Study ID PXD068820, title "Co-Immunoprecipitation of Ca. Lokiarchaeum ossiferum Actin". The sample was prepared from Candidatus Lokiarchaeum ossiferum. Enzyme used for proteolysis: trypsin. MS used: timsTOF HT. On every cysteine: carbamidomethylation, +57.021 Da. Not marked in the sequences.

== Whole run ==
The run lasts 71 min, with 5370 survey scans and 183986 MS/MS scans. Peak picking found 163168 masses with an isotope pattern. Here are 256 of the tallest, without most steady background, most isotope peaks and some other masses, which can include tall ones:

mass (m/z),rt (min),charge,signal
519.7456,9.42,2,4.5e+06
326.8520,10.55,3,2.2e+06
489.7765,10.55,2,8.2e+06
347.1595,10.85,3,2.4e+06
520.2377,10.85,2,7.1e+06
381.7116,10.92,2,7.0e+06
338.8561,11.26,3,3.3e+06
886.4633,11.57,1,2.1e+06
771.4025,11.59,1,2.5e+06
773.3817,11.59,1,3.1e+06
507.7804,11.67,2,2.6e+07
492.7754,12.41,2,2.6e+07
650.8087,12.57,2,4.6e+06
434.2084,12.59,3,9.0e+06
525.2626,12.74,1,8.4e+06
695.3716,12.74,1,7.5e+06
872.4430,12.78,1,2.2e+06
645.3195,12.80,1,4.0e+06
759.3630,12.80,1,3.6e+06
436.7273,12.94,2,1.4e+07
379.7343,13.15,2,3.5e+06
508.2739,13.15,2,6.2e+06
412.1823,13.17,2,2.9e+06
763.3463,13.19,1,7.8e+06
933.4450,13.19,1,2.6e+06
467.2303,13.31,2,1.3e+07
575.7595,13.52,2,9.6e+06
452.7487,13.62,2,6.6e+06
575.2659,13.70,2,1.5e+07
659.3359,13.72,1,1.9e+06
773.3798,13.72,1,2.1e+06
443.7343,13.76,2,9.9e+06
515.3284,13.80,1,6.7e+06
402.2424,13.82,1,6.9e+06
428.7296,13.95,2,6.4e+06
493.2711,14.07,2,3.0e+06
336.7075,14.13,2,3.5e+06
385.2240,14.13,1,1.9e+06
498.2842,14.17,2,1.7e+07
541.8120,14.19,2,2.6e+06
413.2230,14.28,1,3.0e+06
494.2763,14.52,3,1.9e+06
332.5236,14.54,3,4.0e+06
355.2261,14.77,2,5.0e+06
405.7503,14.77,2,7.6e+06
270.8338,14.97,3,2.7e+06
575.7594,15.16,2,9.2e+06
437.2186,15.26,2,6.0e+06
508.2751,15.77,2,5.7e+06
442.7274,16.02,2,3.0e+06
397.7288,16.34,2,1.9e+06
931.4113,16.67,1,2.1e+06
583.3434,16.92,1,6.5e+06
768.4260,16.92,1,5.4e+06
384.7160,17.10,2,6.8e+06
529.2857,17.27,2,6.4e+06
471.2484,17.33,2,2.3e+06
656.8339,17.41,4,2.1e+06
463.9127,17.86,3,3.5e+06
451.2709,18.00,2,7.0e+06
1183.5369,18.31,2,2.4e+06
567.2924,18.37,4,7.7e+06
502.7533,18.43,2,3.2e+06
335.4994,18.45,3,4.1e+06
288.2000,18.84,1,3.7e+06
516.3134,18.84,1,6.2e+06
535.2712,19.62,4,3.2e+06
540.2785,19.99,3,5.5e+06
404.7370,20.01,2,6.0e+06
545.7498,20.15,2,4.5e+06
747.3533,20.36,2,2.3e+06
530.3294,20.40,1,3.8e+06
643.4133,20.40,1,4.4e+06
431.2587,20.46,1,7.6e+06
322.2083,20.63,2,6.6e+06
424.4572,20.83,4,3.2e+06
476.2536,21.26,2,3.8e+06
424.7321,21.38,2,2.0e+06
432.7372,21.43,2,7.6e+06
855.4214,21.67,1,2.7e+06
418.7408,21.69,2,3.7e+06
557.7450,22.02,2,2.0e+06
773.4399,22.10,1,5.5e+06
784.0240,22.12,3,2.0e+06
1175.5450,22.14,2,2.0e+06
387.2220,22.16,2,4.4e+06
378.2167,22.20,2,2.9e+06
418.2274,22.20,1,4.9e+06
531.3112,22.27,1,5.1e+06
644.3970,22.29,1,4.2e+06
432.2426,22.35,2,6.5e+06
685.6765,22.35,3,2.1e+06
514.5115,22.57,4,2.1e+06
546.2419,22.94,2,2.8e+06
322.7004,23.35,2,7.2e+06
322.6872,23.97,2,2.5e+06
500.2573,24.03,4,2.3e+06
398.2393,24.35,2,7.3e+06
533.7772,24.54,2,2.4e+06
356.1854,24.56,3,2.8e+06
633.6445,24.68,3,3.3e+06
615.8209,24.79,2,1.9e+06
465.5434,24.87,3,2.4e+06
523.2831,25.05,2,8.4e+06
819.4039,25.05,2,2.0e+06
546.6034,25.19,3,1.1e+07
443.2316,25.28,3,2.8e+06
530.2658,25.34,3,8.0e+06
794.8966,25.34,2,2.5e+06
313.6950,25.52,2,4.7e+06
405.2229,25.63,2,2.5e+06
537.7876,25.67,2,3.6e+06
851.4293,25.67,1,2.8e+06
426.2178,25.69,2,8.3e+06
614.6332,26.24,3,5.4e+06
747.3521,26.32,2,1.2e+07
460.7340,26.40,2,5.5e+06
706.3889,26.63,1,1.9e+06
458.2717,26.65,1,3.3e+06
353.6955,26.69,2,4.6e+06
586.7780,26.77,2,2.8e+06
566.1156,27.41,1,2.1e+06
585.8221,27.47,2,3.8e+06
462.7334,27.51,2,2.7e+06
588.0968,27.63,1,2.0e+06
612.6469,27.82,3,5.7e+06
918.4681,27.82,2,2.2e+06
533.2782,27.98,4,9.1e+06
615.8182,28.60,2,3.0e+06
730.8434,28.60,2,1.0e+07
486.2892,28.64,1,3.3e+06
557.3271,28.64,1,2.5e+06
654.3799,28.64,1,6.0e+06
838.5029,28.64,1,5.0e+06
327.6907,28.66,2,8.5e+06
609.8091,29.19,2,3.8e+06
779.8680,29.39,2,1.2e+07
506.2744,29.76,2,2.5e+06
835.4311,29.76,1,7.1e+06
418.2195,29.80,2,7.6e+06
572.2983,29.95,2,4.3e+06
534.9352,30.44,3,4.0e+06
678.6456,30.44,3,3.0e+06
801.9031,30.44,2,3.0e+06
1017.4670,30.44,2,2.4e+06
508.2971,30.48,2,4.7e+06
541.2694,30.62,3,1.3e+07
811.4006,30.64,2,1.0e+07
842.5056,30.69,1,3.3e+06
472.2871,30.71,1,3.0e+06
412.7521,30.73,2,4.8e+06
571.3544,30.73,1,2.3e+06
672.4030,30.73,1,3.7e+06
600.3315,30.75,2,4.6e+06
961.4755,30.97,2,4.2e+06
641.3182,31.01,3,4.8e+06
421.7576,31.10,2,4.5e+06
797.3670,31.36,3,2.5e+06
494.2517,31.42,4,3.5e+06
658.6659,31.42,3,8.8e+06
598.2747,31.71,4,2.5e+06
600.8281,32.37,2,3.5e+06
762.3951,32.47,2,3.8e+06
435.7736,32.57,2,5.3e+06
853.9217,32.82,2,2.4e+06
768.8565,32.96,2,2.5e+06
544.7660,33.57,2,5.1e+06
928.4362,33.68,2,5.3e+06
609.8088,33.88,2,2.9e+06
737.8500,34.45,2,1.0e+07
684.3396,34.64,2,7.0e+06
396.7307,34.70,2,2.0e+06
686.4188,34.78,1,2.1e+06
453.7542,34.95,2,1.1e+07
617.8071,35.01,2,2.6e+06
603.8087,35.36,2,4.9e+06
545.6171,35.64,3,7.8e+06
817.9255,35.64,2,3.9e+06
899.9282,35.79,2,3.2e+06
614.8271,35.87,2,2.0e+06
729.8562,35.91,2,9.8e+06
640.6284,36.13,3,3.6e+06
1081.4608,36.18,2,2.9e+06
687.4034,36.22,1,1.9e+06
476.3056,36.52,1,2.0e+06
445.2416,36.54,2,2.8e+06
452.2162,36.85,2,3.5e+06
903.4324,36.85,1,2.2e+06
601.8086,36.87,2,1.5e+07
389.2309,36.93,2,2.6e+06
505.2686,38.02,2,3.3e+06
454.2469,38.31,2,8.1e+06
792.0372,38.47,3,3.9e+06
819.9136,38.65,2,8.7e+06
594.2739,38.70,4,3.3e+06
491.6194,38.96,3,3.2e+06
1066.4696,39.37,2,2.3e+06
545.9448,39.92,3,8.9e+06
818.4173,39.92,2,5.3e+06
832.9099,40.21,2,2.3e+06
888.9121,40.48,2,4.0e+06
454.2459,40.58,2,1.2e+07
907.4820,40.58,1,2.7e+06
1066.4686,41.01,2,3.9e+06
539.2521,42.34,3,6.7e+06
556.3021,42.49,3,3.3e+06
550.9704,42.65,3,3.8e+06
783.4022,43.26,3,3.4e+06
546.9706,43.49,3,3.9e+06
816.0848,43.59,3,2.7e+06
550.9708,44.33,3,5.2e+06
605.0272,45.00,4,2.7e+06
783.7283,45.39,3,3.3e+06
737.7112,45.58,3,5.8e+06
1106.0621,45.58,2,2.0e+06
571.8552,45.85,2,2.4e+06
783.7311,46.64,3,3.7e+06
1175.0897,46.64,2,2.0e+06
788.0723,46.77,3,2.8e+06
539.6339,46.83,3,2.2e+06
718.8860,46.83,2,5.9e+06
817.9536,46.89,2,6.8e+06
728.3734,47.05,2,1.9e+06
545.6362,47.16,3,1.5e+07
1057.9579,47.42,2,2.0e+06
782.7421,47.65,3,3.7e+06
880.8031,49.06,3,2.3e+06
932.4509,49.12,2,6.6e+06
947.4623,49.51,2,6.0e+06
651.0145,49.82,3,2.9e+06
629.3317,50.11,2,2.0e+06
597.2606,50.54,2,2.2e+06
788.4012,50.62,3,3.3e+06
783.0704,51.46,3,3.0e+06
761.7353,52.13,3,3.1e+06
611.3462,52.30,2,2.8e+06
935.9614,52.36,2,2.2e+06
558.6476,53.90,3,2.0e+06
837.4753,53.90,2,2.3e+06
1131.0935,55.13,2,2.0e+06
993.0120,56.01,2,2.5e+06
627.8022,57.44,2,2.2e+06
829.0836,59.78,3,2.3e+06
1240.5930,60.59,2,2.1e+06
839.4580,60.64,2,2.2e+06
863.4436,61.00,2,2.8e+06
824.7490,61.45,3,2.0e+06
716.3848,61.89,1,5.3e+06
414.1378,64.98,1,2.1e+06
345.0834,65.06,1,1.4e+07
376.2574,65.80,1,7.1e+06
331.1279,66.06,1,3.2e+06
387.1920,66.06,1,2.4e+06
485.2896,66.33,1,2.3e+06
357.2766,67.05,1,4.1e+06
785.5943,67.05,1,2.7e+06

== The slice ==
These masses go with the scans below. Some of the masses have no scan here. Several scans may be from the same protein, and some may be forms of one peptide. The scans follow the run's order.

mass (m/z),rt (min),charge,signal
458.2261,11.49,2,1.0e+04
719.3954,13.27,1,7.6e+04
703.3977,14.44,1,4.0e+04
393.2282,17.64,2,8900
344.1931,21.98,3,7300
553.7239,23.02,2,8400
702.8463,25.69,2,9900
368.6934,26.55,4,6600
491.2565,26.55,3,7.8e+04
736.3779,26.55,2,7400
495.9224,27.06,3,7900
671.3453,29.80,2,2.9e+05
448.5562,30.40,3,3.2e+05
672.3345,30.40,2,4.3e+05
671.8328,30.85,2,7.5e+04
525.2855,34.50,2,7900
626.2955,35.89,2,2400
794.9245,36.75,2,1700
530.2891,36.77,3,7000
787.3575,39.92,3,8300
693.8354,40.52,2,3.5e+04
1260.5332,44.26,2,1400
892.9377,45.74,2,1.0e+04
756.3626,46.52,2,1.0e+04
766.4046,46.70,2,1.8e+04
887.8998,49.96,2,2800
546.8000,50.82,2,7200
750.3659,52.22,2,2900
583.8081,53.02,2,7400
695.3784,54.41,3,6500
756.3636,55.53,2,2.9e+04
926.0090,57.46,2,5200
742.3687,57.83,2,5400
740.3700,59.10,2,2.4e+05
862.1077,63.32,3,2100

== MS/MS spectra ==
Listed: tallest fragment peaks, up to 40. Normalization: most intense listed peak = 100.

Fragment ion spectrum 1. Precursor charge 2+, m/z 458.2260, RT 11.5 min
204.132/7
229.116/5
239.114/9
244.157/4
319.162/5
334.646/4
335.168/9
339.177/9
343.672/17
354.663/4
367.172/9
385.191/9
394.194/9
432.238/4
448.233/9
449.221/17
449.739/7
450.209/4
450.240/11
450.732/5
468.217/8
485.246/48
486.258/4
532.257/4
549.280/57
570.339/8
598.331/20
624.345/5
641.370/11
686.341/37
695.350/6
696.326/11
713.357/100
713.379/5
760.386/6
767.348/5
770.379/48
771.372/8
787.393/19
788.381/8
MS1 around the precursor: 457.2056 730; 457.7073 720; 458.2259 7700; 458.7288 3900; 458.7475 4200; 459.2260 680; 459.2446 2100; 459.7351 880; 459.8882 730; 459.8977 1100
Ranking:
  GATHTICR [very high]
From: Large ribosomal subunit protein eL37 (rpl37e, A0ABY6HZ49)
Fragment assignments:
y3 448.233
y4 549.280
y5 686.341
y5²⁺ 343.672
y6 787.393
y6²⁺ 394.194
b4 367.172
b5 468.217
y4-NH3 532.257
y6-H2O²⁺ 385.191
b5-H2O 450.209
a4 339.177
precursor-H2O²⁺ 449.221

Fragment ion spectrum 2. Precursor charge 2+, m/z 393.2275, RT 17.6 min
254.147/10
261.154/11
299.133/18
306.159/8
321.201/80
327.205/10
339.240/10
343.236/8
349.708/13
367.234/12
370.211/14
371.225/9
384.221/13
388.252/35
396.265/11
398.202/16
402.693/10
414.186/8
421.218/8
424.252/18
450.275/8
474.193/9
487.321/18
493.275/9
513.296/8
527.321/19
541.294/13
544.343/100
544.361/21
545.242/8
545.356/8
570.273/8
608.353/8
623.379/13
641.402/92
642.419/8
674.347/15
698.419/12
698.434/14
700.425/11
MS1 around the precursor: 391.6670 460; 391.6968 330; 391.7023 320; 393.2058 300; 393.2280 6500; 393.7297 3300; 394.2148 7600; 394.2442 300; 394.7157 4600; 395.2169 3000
Ranking:
  SGPGVIQK [very high]
From: NAD-dependent malic enzyme (NEF87_004180, A0ABY6HWL1)
Fragment assignments:
y3 388.252
y4 487.321
y5 544.343
y6 641.402
y6²⁺ 321.201
y7 698.419
y7²⁺ 349.708
b4 299.133
b5 398.202
y3-NH3 371.225
y5-NH3 527.321
b6-H2O 493.275
precursor-H2O²⁺ 384.221
internal PGV 254.147
internal PGVI 367.234

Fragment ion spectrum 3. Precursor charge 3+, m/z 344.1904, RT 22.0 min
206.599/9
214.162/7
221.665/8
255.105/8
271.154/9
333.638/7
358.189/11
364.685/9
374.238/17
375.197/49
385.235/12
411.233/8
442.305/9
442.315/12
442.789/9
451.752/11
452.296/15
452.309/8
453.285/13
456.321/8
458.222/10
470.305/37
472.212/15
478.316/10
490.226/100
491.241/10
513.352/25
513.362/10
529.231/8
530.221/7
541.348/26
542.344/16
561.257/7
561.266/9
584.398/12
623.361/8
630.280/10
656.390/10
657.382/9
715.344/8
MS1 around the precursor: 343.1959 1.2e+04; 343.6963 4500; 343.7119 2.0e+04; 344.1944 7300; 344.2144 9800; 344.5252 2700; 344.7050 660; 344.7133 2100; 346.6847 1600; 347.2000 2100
Ranking:
  IRLSADEAR [high]
From: NAD-dependent malic enzyme (NEF87_004180, A0ABY6HWL1)
Fragment assignments:
y3 375.197
y4 490.226
y5 561.266
b4 470.305
b5 541.348
y4-H2O 472.212
y6-H2O 630.280
b4-H2O 452.296
b4-NH3 453.285
a4 442.315
a5 513.352

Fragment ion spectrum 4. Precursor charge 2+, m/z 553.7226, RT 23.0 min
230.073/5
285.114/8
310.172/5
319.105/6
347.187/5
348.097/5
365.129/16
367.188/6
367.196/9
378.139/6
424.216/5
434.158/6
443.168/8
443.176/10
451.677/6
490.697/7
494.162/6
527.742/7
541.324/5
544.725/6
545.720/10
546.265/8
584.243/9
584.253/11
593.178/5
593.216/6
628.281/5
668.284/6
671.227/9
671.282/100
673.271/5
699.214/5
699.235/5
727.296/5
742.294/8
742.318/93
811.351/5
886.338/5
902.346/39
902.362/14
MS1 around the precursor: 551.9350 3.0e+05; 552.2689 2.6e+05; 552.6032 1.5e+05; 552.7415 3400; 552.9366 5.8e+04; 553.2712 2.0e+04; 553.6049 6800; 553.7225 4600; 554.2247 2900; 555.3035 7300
Ranking:
  GFCASCGYGK [very high]
From: Large ribosomal subunit protein eL37 (rpl37e, A0ABY6HZ49)
Fragment assignments:
y3 367.196
y4 424.216
y5 584.253
y6 671.282
y7 742.318
y8 902.346
y8²⁺ 451.677
b3 365.129
y8-NH3²⁺ 443.168
precursor-H2O²⁺ 544.725
internal CAS 319.105

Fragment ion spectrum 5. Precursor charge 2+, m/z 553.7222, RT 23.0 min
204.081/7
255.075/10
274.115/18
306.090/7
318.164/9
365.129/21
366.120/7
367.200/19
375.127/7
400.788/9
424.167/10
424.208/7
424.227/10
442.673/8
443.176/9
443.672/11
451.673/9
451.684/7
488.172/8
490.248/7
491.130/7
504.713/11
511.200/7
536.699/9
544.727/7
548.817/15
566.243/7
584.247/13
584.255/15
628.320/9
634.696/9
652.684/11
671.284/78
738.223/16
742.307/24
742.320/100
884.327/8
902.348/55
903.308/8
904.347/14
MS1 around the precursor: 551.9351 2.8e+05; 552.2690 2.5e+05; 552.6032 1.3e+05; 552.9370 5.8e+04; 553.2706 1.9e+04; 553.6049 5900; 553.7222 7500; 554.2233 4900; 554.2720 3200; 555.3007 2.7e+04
Same precursor as scan 4 and at about the same time. The peaks in common include scan 4's b3, y3, y4, y5, y6, y7, y8 and y8²⁺.
Ranking:
  GFCASCGYGK [very high]
From: Large ribosomal subunit protein eL37 (rpl37e, A0ABY6HZ49)
Fragment assignments:
y3 367.200
y4 424.227
y5 584.247
y6 671.284
y7 742.320
y8 902.348
y8²⁺ 451.684
b3 365.129
b8 903.308
y8-H2O 884.327
y8-H2O²⁺ 442.673
precursor-H2O²⁺ 544.727
y8-H2O²⁺ M+1 443.176

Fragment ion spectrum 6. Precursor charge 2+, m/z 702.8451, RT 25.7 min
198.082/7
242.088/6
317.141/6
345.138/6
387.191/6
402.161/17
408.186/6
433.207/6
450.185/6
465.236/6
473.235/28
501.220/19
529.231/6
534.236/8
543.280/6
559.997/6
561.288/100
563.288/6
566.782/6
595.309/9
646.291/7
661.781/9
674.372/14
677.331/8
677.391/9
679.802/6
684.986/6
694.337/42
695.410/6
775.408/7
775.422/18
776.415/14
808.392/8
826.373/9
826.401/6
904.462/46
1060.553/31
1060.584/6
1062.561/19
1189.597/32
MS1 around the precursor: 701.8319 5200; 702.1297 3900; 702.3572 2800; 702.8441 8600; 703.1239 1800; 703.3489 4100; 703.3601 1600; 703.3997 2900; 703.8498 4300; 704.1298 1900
Ranking:
  SQEGVETIPSTEK [very high]
From: Peptidase T (NEF87_000670, A0ABY6HLJ0)
Fragment assignments:
y5 561.288
y6 674.372
y7 775.422
y8 904.462
y10 1060.553
y11 1189.597
y11²⁺ 595.309
b3 345.138
b4 402.161
y5-H2O 543.280
b8-H2O 826.401
precursor-NH3²⁺ 694.337

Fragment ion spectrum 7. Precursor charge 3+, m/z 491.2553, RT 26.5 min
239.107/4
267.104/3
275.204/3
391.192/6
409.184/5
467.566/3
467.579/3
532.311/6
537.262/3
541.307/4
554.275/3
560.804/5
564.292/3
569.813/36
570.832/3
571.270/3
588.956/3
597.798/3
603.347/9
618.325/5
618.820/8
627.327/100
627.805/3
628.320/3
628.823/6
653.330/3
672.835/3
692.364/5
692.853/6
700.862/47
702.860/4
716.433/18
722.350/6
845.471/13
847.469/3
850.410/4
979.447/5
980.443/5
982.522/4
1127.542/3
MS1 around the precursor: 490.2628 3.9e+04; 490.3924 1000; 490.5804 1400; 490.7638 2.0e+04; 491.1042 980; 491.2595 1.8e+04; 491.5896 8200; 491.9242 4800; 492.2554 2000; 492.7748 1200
Ranking:
  AFDGVHELAQEKK [very high]
From: Glutamate dehydrogenase (NEF87_004432, A0ABY6HZ48)
Fragment assignments:
y2 275.204
y4 532.311
y5 603.347
y6 716.433
y7 845.471
y8 982.522
y9²⁺ 541.307
y10²⁺ 569.813
y11²⁺ 627.327
y12²⁺ 700.862
y12³⁺ 467.579
y10-H2O²⁺ 560.804
y11-H2O²⁺ 618.325
y11-NH3²⁺ 618.820
internal DGVH 409.184

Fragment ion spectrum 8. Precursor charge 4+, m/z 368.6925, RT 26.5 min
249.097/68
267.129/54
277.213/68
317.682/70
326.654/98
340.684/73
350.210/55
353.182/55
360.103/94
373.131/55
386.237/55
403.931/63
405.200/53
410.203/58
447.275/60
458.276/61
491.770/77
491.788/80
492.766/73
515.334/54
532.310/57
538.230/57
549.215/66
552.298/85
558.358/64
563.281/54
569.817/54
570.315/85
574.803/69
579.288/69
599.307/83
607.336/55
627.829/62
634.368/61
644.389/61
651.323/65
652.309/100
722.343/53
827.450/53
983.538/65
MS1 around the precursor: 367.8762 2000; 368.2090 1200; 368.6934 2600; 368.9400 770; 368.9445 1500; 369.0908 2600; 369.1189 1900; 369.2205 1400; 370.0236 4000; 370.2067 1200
Ranking:
  AFDGVHELAQEKK [high]
From: Glutamate dehydrogenase (NEF87_004432, A0ABY6HZ48)
Fragment assignments:
y4 532.310
y8²⁺ 491.770
y10²⁺ 569.817
y3-H2O 386.237
y6-NH3²⁺ 350.210
y7-H2O 827.450

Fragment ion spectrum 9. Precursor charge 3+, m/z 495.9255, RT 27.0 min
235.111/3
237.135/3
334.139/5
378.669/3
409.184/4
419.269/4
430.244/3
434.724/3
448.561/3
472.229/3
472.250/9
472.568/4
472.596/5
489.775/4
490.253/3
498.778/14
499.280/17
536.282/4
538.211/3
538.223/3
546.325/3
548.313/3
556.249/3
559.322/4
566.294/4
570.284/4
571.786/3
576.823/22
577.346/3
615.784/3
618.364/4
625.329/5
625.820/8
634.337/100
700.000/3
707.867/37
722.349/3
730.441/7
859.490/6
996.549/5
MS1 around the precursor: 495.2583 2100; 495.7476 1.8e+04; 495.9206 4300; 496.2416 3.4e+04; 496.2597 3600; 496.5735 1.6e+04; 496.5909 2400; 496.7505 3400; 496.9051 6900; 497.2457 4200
Ranking:
  AFDGVHELAQEK(+14.02)K [low]
  AFDGVHELAQE(+14.02)KK [low]
From: Glutamate dehydrogenase (NEF87_004432, A0ABY6HZ48)
Fragment assignments (first sequence):
y4 546.325
y6 730.441
y7 859.490
y7²⁺ 430.244
y8 996.549
y8²⁺ 498.778
y9²⁺ 548.313
y10²⁺ 576.823
y11²⁺ 634.337
y12²⁺ 707.867
y12³⁺ 472.250
b3 334.139
b7²⁺ 378.669
y8-H2O²⁺ 489.775
y11-H2O²⁺ 625.329
y11-NH3²⁺ 625.820
precursor-NH3³⁺ 490.253
internal VH 237.135
internal DGVH 409.184
y8²⁺ M+1 499.280

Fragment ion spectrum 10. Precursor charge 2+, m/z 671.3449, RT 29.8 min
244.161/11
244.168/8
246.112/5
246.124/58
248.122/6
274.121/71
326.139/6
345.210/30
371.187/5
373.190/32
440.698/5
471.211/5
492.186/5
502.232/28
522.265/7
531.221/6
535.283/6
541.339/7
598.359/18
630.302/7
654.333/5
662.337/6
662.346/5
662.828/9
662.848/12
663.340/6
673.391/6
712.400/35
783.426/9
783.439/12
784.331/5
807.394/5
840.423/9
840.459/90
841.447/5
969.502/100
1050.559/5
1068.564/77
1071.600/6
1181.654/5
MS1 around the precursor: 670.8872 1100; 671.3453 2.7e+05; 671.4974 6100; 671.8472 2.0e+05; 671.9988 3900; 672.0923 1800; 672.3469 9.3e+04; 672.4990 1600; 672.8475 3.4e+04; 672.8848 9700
Ranking:
  CLVEGANGPVTPK [very high]
From: Glutamate dehydrogenase (NEF87_004432, A0ABY6HZ48)
Fragment assignments:
y2 244.168
y3 345.210
y5 541.339
y6 598.359
y7 712.400
y8 783.439
y9 840.459
y10 969.502
y11 1068.564
y12 1181.654
b2 274.121
b3 373.190
b4 502.232
b6 630.302
y11-H2O 1050.559
b8-NH3 784.331
a2 246.124
precursor-H2O²⁺ 662.337
precursor-NH3²⁺ 662.828

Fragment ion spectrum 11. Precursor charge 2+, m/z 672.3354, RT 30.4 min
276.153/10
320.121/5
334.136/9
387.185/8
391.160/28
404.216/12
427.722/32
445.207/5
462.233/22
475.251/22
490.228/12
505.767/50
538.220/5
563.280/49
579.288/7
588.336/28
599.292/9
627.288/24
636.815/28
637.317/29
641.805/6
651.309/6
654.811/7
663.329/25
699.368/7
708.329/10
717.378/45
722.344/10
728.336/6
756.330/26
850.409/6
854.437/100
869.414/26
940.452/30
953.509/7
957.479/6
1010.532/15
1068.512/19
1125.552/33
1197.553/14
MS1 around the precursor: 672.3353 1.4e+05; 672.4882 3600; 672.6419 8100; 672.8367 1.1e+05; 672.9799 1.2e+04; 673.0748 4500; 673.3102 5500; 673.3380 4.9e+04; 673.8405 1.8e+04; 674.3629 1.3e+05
Compared with scan 8, this peptide measures about 128.08 Da lighter. Shifted by that mass, divided by the ion's charge: that scan's y4 to 404.216 (y3 here), y8²⁺ to 427.722 (y7²⁺ here), y10²⁺ to 505.767 (y9²⁺ here).
Ranking:
  AFDGVHELAQEK [very high]
From: Glutamate dehydrogenase (NEF87_004432, A0ABY6HZ48)
Fragment assignments:
y2 276.153
y3 404.216
y4 475.251
y5 588.336
y6 717.378
y7 854.437
y7²⁺ 427.722
y8 953.509
y9 1010.532
y9²⁺ 505.767
y10 1125.552
y10²⁺ 563.280
y11²⁺ 636.815
b3 334.136
b4 391.160
b5 490.228
b6 627.288
b7 756.330
b8 869.414
b9 940.452
b10 1068.512
b11 1197.553
y3-NH3 387.185
y6-H2O 699.368
a5 462.233
a6 599.292
a7 728.336
precursor-H2O²⁺ 663.329
y11²⁺ M+1 637.317

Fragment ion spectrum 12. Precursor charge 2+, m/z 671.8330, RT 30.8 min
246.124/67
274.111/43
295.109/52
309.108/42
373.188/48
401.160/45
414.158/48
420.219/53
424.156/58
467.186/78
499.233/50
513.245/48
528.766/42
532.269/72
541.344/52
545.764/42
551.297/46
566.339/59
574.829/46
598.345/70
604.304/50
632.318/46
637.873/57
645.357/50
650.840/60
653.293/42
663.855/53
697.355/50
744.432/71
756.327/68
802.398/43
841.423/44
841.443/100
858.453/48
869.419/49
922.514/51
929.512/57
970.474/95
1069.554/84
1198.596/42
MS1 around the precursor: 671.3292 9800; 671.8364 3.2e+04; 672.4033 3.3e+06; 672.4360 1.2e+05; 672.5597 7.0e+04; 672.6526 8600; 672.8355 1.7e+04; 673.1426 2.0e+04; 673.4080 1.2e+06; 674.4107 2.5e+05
Compared with scan 10, the neutral mass is about 0.98 Da heavier. The peaks in common include scan 10's b3, y5 and y6. Moved by the same mass: scan 10's y9 to 841.443, y10 to 970.474, y11 to 1069.554.
Ranking:
  CLVEGAN(+0.98)GPVTPK [moderate]
From: Glutamate dehydrogenase (NEF87_004432, A0ABY6HZ48), if the peptide is right
Fragment assignments:
y5 541.344
y6 598.345
y9 841.443
y10 970.474
y11 1069.554
b3 373.188
a2 246.124

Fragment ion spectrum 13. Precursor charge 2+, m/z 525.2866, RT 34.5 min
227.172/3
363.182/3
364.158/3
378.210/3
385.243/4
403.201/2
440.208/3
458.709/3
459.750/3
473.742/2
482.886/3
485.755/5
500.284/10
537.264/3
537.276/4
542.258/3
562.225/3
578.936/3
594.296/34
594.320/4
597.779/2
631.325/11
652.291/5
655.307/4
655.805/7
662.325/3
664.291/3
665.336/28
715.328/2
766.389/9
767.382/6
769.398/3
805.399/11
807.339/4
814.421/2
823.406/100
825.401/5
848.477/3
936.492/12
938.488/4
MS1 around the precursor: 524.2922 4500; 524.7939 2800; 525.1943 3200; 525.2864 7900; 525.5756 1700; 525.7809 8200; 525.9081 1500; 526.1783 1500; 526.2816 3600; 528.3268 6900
Ranking:
  LLGTAGFNTR [very high]
From: NAD-dependent malic enzyme (NEF87_004180, A0ABY6HWL1)
Fragment assignments:
y4 537.276
y5 594.296
y6 665.336
y7 766.389
y8 823.406
y9 936.492
b2 227.172
b4 385.243
y8-H2O 805.399
y8-H2O²⁺ 403.201
y9-H2O²⁺ 459.750

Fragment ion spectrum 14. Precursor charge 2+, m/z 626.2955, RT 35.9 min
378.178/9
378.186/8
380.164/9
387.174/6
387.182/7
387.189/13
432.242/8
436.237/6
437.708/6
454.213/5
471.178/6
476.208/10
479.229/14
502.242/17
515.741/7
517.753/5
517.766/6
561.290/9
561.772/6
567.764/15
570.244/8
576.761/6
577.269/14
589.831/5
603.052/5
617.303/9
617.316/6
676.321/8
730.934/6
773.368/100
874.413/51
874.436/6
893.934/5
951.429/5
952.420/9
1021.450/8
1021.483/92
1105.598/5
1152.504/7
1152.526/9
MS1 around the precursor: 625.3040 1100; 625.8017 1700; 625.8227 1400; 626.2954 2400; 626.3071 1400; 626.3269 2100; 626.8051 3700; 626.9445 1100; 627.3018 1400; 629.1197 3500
Ranking:
  VMFTPDEEVGK [very high]
From: Peptidase T (NEF87_000670, A0ABY6HLJ0)
Fragment assignments:
y4 432.242
y5 561.290
y6 676.321
y7 773.368
y7²⁺ 387.189
y8 874.413
y8²⁺ 437.708
y9 1021.483
y10 1152.526
y10²⁺ 576.761
b3 378.186
b4 479.229
y9-H2O²⁺ 502.242
y10-H2O²⁺ 567.764
precursor-H2O²⁺ 617.303
internal MFT 380.164
internal PDEEV 570.244

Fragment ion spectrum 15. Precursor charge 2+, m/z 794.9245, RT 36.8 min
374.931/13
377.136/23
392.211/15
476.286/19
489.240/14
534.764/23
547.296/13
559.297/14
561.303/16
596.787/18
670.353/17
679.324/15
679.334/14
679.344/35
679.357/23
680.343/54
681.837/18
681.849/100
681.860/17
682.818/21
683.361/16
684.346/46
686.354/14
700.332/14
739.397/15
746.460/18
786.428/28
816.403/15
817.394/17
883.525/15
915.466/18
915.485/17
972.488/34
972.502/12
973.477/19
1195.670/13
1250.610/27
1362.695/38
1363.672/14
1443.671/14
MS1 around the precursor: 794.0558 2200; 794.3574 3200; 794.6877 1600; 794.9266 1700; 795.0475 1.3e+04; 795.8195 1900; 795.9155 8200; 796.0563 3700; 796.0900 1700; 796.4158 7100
Ranking:
  IIIGGYGVHPGSAYGK [high]
From: Peptidase T (NEF87_000670, A0ABY6HLJ0)
Fragment assignments:
y7 679.344
y8 816.403
y9 915.466
y10 972.488
y12²⁺ 596.787
y14 1362.695
y14²⁺ 681.849
b14-H2O²⁺ 684.346
precursor-NH3²⁺ 786.428

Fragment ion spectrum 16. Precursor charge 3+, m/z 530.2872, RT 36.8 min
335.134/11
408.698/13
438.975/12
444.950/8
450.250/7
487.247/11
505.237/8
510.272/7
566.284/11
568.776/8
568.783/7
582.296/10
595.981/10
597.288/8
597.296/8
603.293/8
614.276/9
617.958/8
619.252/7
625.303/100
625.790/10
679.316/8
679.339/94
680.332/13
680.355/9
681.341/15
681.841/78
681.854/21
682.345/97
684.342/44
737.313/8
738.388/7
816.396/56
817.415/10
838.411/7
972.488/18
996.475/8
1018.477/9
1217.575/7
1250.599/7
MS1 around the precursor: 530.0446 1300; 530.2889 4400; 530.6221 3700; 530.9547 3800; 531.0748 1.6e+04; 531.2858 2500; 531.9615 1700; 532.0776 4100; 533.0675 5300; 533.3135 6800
The same neutral mass as scan 15, in a different charge state and at about the same time. Recurring here: that scan's y7, y8, y10 and y14²⁺.
Ranking:
  IIIGGYGVHPGSAYGK [high]
From: Peptidase T (NEF87_000670, A0ABY6HLJ0)
Fragment assignments:
y6 582.296
y7 679.339
y8 816.396
y8²⁺ 408.698
y10 972.488
y13²⁺ 625.303
y14²⁺ 681.841
y15²⁺ 738.388
internal GGYG 335.134
y14²⁺ M+1 682.345

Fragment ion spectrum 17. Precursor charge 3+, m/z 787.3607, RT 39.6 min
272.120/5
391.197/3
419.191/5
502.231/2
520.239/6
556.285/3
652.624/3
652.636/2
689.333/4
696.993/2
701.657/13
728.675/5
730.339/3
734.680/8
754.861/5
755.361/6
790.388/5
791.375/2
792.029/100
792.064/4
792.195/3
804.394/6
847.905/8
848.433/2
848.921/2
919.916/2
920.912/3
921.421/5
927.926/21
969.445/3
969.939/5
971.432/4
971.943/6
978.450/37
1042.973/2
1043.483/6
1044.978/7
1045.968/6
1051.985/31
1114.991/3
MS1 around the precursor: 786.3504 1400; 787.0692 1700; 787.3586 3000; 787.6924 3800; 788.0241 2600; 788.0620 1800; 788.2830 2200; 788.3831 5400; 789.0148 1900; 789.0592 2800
Ranking:
  GDVFSCSVMHEALHNHYTQK [low]
Fragment assignments:
y6 790.388
y9²⁺ 556.285
y11²⁺ 689.333
y12²⁺ 754.861
y13²⁺ 804.394
y14²⁺ 847.905
y15²⁺ 927.926
y16²⁺ 971.432
y17²⁺ 1044.978
b3 272.120
b4 419.191
a4 391.197
y12²⁺ M+1 755.361
y16²⁺ M+1 971.943

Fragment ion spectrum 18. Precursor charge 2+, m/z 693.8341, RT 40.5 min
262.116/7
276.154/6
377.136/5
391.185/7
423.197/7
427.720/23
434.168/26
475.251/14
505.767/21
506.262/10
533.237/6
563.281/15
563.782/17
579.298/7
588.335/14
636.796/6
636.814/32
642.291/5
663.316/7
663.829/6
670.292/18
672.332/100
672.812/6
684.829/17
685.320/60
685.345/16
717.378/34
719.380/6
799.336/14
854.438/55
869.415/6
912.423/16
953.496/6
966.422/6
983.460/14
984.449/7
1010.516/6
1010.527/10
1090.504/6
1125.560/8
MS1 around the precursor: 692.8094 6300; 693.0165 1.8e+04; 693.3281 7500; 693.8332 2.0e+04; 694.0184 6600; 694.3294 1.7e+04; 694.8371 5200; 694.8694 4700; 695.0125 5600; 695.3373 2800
Relative to scan 11, this peptide measures about 43.00 Da heavier. The peaks in common include that scan's y7, y7²⁺, y8, y9, y9²⁺, y10, y10²⁺ and y11²⁺. Moved by the same mass: that scan's b4 to 434.168, b5 to 533.237, b6 to 670.292, b7 to 799.336, b8 to 912.423.
Ranking:
  (+43.01)-AFDGVHELAQEK [high]
From: Glutamate dehydrogenase (NEF87_004432, A0ABY6HZ48)
Fragment assignments:
y2 276.154
y4 475.251
y5 588.335
y6 717.378
y7 854.438
y7²⁺ 427.720
y8 953.496
y9 1010.527
y9²⁺ 505.767
y10 1125.560
y10²⁺ 563.281
y11²⁺ 636.814
b2 262.116
b4 434.168
b5 533.237
b6 670.292
b7 799.336
b8 912.423
b9 983.460
precursor-H2O²⁺ 684.829
precursor-NH3²⁺ 685.320
internal GVHE 423.197
y10²⁺ M+1 563.782

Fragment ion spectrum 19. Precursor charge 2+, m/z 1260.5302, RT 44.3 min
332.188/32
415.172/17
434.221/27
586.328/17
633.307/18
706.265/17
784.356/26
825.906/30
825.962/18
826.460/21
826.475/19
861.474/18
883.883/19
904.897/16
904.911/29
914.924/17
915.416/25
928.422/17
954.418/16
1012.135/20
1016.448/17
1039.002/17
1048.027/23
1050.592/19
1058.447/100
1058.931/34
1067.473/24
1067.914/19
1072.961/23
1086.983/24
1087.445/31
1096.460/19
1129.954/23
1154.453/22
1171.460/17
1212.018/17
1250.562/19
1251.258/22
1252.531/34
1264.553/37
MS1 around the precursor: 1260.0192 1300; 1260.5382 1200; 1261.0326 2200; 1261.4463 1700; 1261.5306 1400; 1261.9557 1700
Ranking:
  YAYTIDGGSMGGYETECFNAAGGK with an M+1 precursor [low]
From: Peptidase T (NEF87_000670, A0ABY6HLJ0), if the peptide is right
Fragment assignments:
y4 332.188
b7 784.356
b9 928.422

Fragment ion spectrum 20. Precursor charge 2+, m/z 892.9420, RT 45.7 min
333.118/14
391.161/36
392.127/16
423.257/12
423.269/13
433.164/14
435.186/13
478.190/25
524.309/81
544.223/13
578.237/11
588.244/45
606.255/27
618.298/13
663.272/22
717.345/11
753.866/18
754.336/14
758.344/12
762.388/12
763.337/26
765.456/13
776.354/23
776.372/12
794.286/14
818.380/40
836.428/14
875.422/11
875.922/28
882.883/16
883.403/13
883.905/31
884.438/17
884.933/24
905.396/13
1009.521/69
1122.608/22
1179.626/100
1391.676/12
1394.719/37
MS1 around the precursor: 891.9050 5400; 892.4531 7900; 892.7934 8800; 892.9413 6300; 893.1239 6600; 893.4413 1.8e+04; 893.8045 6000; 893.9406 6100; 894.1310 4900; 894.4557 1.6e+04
Ranking:
  NFESQGLEDQITYIK [very high]
From: Peptidase T (NEF87_000670, A0ABY6HLJ0)
Fragment assignments:
y3 423.257
y4 524.309
y6 765.456
y8 1009.521
y9 1122.608
y10 1179.626
y12 1394.719
y13²⁺ 762.388
b3 391.161
b4 478.190
b5 606.255
b6 663.272
b7 776.354
b8 905.396
y13-NH3²⁺ 753.866
b5-H2O 588.244
b7-H2O 758.344
precursor-NH3²⁺ 884.438
precursor-NH3²⁺ M+1 884.933

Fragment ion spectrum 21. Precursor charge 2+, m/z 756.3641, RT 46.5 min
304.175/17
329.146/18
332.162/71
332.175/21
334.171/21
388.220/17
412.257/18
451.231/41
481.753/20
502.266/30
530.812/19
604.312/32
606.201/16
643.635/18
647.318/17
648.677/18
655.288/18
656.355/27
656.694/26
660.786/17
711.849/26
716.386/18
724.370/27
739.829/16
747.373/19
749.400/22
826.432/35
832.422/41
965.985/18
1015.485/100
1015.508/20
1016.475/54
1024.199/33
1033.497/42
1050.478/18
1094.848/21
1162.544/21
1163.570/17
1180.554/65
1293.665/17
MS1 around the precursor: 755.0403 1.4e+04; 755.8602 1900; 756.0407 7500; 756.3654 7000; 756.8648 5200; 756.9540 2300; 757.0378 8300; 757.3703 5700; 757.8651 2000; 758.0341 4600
Ranking:
  M(+15.99)ALFW(+15.99)DLDQVNK [very low]
From: Glutamate dehydrogenase (NEF87_004432, A0ABY6HZ48), if the peptide is right
Fragment assignments:
y6 716.386
y8 1033.497
y9 1180.554
y10 1293.665
y10²⁺ 647.318
b3 332.162
y8-H2O 1015.485
y8-NH3 1016.475
y9-H2O 1162.544
a3 304.175
precursor-H2O²⁺ 747.373

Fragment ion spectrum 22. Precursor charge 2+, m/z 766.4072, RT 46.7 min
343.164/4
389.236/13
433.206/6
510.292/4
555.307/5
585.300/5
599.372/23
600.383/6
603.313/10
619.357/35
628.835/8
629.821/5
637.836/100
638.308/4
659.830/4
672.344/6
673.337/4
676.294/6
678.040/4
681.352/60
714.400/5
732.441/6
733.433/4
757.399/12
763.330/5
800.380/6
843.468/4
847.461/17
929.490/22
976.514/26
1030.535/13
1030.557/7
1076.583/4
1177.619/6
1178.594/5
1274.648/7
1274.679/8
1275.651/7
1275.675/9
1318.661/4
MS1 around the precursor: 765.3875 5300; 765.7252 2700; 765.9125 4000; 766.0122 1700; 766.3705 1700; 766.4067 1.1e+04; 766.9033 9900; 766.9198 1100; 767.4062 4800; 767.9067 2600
Ranking:
  GISPFTSQDPILEK [very high]
From: H(2):CoB-CoM heterodisulfide,ferredoxin reductase subunit B (NEF87_002031, A0ABY6HQG5)
Fragment assignments:
y3 389.236
y5 599.372
y6 714.400
y8 929.490
y9 1030.535
y10 1177.619
y11 1274.648
y11²⁺ 637.836
y12²⁺ 681.352
b6 603.313
y11-H2O²⁺ 628.835
b6-H2O 585.300
b7-H2O 672.344
b8-H2O 800.380
precursor-H2O²⁺ 757.399
internal SPFT 433.206
internal PFTSQD 676.294
y11 M+1 1275.651

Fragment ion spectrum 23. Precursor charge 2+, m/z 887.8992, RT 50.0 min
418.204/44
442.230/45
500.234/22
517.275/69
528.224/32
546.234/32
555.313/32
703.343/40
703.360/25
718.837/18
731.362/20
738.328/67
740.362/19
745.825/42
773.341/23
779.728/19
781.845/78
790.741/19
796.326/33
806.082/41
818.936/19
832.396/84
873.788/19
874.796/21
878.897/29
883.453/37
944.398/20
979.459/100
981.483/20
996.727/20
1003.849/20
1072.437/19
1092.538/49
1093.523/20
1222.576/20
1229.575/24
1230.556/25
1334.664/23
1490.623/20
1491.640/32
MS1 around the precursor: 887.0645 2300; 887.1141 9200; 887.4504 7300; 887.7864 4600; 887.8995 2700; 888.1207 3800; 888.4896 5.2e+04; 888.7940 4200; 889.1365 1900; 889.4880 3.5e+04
Ranking:
  AGGVTCSYFEWVQDR [very high]
From: Glutamate dehydrogenase (NEF87_004432, A0ABY6HZ48)
Fragment assignments:
y3 418.204
y4 517.275
y5 703.360
y6 832.396
y7 979.459
y9 1229.575
y11 1490.623
y11²⁺ 745.825
b6 546.234
b8 796.326
b10 1072.437
b6-H2O 528.224
precursor-H2O²⁺ 878.897

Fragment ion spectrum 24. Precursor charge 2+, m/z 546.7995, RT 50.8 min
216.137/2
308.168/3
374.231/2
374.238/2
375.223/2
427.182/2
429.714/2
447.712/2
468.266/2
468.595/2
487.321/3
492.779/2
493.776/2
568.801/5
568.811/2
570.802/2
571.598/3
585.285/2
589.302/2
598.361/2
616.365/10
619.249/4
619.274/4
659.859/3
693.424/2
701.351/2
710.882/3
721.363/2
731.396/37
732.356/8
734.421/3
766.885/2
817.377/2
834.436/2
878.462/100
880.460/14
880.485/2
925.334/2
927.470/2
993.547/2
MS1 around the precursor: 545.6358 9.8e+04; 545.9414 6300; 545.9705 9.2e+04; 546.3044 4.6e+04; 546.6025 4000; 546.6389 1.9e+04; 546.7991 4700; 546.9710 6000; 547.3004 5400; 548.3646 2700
Ranking:
  TLFDELNIK [very high]
From: H(2):CoB-CoM heterodisulfide,ferredoxin reductase subunit B (NEF87_002031, A0ABY6HQG5)
Fragment assignments:
y3 374.238
y4 487.321
y5 616.365
y6 731.396
y7 878.462
y5-H2O 598.361
b6-H2O 701.351

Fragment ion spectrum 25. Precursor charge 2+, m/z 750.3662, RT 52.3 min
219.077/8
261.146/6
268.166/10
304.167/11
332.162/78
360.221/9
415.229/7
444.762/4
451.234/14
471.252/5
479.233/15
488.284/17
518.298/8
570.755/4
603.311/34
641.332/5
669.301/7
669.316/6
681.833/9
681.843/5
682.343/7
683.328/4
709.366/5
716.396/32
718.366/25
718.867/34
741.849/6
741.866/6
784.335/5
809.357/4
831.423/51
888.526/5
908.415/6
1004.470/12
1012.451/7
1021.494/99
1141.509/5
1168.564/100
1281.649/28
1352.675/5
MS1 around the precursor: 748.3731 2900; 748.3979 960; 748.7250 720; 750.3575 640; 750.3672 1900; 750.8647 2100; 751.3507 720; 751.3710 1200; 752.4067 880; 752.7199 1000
Ranking:
  M(+15.99)ALFW(+3.99)DLDQVNK [high]
From: Glutamate dehydrogenase (NEF87_004432, A0ABY6HZ48)
Fragment assignments:
y3 360.221
y4 488.284
y5 603.311
y6 716.396
y7 831.423
y8 1021.494
y9 1168.564
y10 1281.649
y10²⁺ 641.332
y11 1352.675
b2 219.077
b3 332.162
b4 479.233
b5 669.301
b6 784.335
b8 1012.451
y4-NH3 471.252
y8-NH3 1004.470
b3-CH4SO 268.166
a3 304.167
precursor-CH4SO²⁺ 718.366
precursor-NH3²⁺ 741.849
internal LFW(+3.99) 451.234
precursor-CH4SO²⁺ M+1 718.867

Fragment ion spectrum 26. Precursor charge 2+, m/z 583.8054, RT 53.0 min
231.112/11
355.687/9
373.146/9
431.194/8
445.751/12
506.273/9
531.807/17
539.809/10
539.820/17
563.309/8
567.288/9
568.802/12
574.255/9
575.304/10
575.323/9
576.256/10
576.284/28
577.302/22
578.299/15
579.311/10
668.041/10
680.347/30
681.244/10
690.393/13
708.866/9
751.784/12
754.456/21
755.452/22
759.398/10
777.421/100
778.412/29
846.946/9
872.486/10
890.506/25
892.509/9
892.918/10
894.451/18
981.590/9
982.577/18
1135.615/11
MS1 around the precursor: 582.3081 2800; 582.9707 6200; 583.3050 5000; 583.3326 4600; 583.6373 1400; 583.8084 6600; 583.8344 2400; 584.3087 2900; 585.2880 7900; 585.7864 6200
Ranking:
  EFISILGMEK [high]
From: Peptidase T (NEF87_000670, A0ABY6HLJ0)
Fragment assignments:
y5 577.302
y6 690.393
y7 777.421
y8 890.506
y8²⁺ 445.751
y7-H2O 759.398
y8-H2O 872.486
precursor-NH3²⁺ 575.304

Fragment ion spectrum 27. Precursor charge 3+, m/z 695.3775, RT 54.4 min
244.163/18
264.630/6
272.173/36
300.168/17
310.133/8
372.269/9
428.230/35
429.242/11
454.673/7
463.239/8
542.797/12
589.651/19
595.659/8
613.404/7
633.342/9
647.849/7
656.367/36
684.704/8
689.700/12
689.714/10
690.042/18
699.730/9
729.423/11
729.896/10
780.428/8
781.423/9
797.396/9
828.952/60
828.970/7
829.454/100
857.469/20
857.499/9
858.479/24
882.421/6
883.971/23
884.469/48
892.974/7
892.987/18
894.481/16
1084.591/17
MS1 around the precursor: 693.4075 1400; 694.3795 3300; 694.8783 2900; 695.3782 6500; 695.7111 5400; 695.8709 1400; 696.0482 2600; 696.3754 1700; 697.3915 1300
Ranking:
  WIQPTFGGINLEDIQKPK [very high]
From: NAD-dependent malic enzyme (NEF87_004180, A0ABY6HWL1)
Fragment assignments:
y2 244.163
y5 613.404
y7 857.469
y7²⁺ 429.242
y9 1084.591
y9²⁺ 542.797
y12²⁺ 656.367
y13²⁺ 729.896
y14²⁺ 780.428
y15²⁺ 828.952
y16²⁺ 892.987
y16³⁺ 595.659
b2 300.168
b3 428.230
y12-NH3²⁺ 647.849
y16-H2O²⁺ 883.971
y16-NH3²⁺ 884.469
a2 272.173
precursor-NH3³⁺ 689.700
y15²⁺ M+1 829.454

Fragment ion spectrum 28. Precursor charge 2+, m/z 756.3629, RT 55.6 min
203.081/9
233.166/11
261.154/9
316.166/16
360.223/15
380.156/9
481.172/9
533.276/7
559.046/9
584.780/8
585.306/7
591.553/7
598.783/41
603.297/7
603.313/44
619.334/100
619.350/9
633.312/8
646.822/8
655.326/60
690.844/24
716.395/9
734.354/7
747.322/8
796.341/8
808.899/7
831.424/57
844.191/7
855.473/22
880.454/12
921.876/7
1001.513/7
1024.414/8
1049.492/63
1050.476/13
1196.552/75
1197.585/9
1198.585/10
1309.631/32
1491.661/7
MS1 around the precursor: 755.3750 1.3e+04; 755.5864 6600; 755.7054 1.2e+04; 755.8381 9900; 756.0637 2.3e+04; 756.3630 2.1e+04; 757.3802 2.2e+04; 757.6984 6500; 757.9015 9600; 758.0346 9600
Relative to scan 25, the neutral mass is about 11.99 Da heavier. The peaks in common include scan 25's y3, y5, y6 and y7. Moved by the same mass: scan 25's b6 to 796.341.
Ranking:
  MALFW(+31.99)DLDQVNK [high]
From: Glutamate dehydrogenase (NEF87_004432, A0ABY6HZ48)
Fragment assignments:
y2 261.154
y3 360.223
y5 603.313
y6 716.395
y7 831.424
y8 1049.492
y9 1196.552
y9²⁺ 598.783
y10 1309.631
y10²⁺ 655.326
y11²⁺ 690.844
b2 203.081
b3 316.166
b6 796.341
y5-H2O 585.306
y10-NH3²⁺ 646.822
internal FW(+31.99)D 481.172

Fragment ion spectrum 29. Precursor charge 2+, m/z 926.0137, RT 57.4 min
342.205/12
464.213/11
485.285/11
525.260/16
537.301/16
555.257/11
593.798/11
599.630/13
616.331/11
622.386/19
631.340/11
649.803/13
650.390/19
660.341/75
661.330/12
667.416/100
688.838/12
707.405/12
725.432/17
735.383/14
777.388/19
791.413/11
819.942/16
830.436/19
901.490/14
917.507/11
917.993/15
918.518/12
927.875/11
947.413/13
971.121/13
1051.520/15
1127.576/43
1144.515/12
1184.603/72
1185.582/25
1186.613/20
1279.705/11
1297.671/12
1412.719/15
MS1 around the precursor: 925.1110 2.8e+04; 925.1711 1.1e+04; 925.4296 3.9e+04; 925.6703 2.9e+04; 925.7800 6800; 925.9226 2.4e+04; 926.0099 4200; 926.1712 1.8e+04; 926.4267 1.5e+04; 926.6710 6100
Ranking:
  VLGLGNIGPEAGLPVMEGK [very high]
From: NAD-dependent malic enzyme (NEF87_004180, A0ABY6HWL1)
Fragment assignments:
y4 464.213
y6 660.341
y8 830.436
y9 901.490
y11 1127.576
y12 1184.603
y13 1297.671
y16²⁺ 791.413
y17²⁺ 819.942
b7 667.416
b6-NH3 537.301
b7-NH3 650.390
b8-NH3 707.405
precursor-NH3²⁺ 917.507

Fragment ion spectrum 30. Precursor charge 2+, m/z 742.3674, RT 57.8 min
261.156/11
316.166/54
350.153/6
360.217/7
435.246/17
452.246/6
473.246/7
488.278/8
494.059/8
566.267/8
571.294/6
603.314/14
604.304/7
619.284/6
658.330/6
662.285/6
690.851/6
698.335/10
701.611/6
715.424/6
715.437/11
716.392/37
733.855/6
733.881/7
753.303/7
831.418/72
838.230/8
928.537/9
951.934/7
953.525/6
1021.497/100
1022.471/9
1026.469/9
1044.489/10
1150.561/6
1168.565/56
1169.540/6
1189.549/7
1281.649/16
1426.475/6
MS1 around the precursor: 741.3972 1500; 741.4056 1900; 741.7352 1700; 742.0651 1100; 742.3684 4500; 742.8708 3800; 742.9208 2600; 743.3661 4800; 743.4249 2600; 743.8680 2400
Compared with scan 25, the neutral mass is about 16.00 Da lighter. Recurring here: that scan's y4, y5, y6, y7, y8, y9 and y10. Shifted by that mass: that scan's b3 to 316.166.
Ranking:
  MALFW(+3.99)DLDQVNK [high]
From: Glutamate dehydrogenase (NEF87_004432, A0ABY6HZ48)
Fragment assignments:
y2 261.156
y4 488.278
y5 603.314
y6 716.392
y7 831.418
y8 1021.497
y9 1168.565
y10 1281.649
b3 316.166
y9-H2O 1150.561
precursor-NH3²⁺ 733.855

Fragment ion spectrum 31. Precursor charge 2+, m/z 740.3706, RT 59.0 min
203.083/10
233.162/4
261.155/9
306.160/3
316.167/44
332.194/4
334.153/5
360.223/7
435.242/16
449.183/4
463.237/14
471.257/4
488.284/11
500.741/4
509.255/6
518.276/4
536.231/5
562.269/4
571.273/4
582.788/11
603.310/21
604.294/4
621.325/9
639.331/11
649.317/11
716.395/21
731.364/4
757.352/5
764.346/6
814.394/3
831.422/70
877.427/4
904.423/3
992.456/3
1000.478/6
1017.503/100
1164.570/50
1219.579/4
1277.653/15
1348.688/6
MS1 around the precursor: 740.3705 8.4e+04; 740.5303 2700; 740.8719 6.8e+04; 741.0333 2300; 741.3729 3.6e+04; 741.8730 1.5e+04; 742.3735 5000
Against scan 30, the neutral mass is about 3.99 Da lighter. The peaks in common include scan 30's b3, y2, y4, y5, y6 and y7. Shifted by that mass: that scan's y8 to 1017.503, y9 to 1164.570, y10 to 1277.653.
Ranking:
  MALFWDLDQVNK [very high]
From: Glutamate dehydrogenase (NEF87_004432, A0ABY6HZ48)
Fragment assignments:
y2 261.155
y3 360.223
y4 488.284
y5 603.310
y6 716.395
y7 831.422
y8 1017.503
y8²⁺ 509.255
y9 1164.570
y9²⁺ 582.788
y10 1277.653
y10²⁺ 639.331
y11 1348.688
b2 203.083
b3 316.167
b4 463.237
b5 649.317
b6 764.346
b7 877.427
b8 992.456
b10 1219.579
y4-NH3 471.257
y7-NH3 814.394
y8-NH3 1000.478
y8-NH3²⁺ 500.741
a4 435.242
a5 621.325
precursor-H2O²⁺ 731.364
internal FW-CO 306.160
internal FW 334.153
internal FWD 449.183
internal ALFW 518.276
internal LFWD 562.269

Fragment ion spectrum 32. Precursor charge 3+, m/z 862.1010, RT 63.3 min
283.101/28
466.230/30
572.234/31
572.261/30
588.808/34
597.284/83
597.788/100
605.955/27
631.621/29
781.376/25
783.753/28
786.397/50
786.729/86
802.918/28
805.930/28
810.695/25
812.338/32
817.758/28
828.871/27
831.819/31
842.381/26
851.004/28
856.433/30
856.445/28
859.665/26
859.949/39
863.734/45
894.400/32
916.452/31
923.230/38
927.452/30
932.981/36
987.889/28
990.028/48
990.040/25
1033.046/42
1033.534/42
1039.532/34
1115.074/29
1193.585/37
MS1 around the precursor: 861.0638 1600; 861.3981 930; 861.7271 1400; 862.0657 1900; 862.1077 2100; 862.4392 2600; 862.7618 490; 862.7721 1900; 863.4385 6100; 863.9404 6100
Ranking:
  ELNYSLFLGCVIPNRYPMIER [low]
From: H(2):CoB-CoM heterodisulfide,ferredoxin reductase subunit B (NEF87_002031, A0ABY6HQG5), if the peptide is right
Fragment assignments:
y13²⁺ 802.918
y15²⁺ 932.981
y17²⁺ 1033.046
precursor-NH3³⁺ 856.433

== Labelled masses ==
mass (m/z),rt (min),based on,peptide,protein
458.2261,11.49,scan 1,GATHTICR,rpl37e
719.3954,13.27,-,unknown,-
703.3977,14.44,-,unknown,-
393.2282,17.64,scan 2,SGPGVIQK,NAD-dependent malic enzyme (A0ABY6HWL1)
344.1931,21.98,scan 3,IRLSADEAR,NAD-dependent malic enzyme (A0ABY6HWL1)
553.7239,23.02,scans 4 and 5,GFCASCGYGK,rpl37e
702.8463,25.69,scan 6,SQEGVETIPSTEK,Peptidase T (A0ABY6HLJ0)
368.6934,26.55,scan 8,AFDGVHELAQEKK,Glutamate dehydrogenase (A0ABY6HZ48)
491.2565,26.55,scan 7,AFDGVHELAQEKK,Glutamate dehydrogenase (A0ABY6HZ48)
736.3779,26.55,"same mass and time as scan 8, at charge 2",AFDGVHELAQEKK,Glutamate dehydrogenase (A0ABY6HZ48)
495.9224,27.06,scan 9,AFDGVHELAQEK(+14.02)K (site uncertain),Glutamate dehydrogenase (A0ABY6HZ48)
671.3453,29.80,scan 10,CLVEGANGPVTPK,Glutamate dehydrogenase (A0ABY6HZ48)
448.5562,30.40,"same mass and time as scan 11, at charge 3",AFDGVHELAQEK,Glutamate dehydrogenase (A0ABY6HZ48)
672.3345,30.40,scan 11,AFDGVHELAQEK,Glutamate dehydrogenase (A0ABY6HZ48)
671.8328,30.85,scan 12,CLVEGAN(+0.98)GPVTPK (uncertain),"Glutamate dehydrogenase (A0ABY6HZ48), if the peptide is right"
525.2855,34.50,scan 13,LLGTAGFNTR,NAD-dependent malic enzyme (A0ABY6HWL1)
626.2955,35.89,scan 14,VMFTPDEEVGK,Peptidase T (A0ABY6HLJ0)
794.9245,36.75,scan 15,IIIGGYGVHPGSAYGK,Peptidase T (A0ABY6HLJ0)
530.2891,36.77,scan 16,IIIGGYGVHPGSAYGK,Peptidase T (A0ABY6HLJ0)
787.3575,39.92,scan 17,GDVFSCSVMHEALHNHYTQK (only a guess),-
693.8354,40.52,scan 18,(+43.01)-AFDGVHELAQEK,Glutamate dehydrogenase (A0ABY6HZ48)
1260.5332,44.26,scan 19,YAYTIDGGSMGGYETECFNAAGGK with an M+1 precursor (only a guess),"Peptidase T (A0ABY6HLJ0), if the peptide is right"
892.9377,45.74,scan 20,NFESQGLEDQITYIK,Peptidase T (A0ABY6HLJ0)
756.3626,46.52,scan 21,M(+15.99)ALFW(+15.99)DLDQVNK (only a guess),"Glutamate dehydrogenase (A0ABY6HZ48), if the peptide is right"
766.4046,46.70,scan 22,GISPFTSQDPILEK,"H(2):CoB-CoM heterodisulfide,ferredoxin reductase subunit B (A0ABY6HQG5)"
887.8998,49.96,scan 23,AGGVTCSYFEWVQDR,Glutamate dehydrogenase (A0ABY6HZ48)
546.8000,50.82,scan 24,TLFDELNIK,"H(2):CoB-CoM heterodisulfide,ferredoxin reductase subunit B (A0ABY6HQG5)"
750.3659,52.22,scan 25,M(+15.99)ALFW(+3.99)DLDQVNK,Glutamate dehydrogenase (A0ABY6HZ48)
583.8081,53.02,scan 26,EFISILGMEK,Peptidase T (A0ABY6HLJ0)
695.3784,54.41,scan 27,WIQPTFGGINLEDIQKPK,NAD-dependent malic enzyme (A0ABY6HWL1)
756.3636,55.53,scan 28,MALFW(+31.99)DLDQVNK,Glutamate dehydrogenase (A0ABY6HZ48)
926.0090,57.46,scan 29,VLGLGNIGPEAGLPVMEGK,NAD-dependent malic enzyme (A0ABY6HWL1)
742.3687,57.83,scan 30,MALFW(+3.99)DLDQVNK,Glutamate dehydrogenase (A0ABY6HZ48)
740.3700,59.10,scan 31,MALFWDLDQVNK,Glutamate dehydrogenase (A0ABY6HZ48)
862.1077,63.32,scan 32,ELNYSLFLGCVIPNRYPMIER (uncertain),"H(2):CoB-CoM heterodisulfide,ferredoxin reductase subunit B (A0ABY6HQG5), if the peptide is right"

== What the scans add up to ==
- Scans 1, 4 and 5: 2 peptides of Large ribosomal subunit protein eL37 (rpl37e, A0ABY6HZ49). These scans cover residues 14-21 and 33-42 of its 83 residues.
- Scans 2, 3, 13, 27 and 29: 5 peptides of NAD-dependent malic enzyme (NEF87_004180, A0ABY6HWL1). These scans cover residues 87-105, 137-154, 219-228, 285-292 and 414-422 of its 452 residues.
- Scans 6, 14, 15, 16, 20 and 26: 5 peptides of Peptidase T (NEF87_000670, A0ABY6HLJ0). These scans cover residues 19-31, 173-183, 221-236, 287-301 and 388-397 of its 414 residues. Scan 19 may belong here too.
- Scans 7, 8, 9, 10, 11, 18, 23, 25, 28, 30 and 31: 5 peptides of Glutamate dehydrogenase (NEF87_004432, A0ABY6HZ48). These scans cover residues 313-325, 345-371 and 380-392 of its 418 residues. Scans 12 and 21 may belong here too.
- Scans 22 and 24: 2 peptides of H(2):CoB-CoM heterodisulfide,ferredoxin reductase subunit B (NEF87_002031, A0ABY6HQG5). These scans cover residues 37-45 and 302-315 of its 326 residues. Scan 32 may belong here too.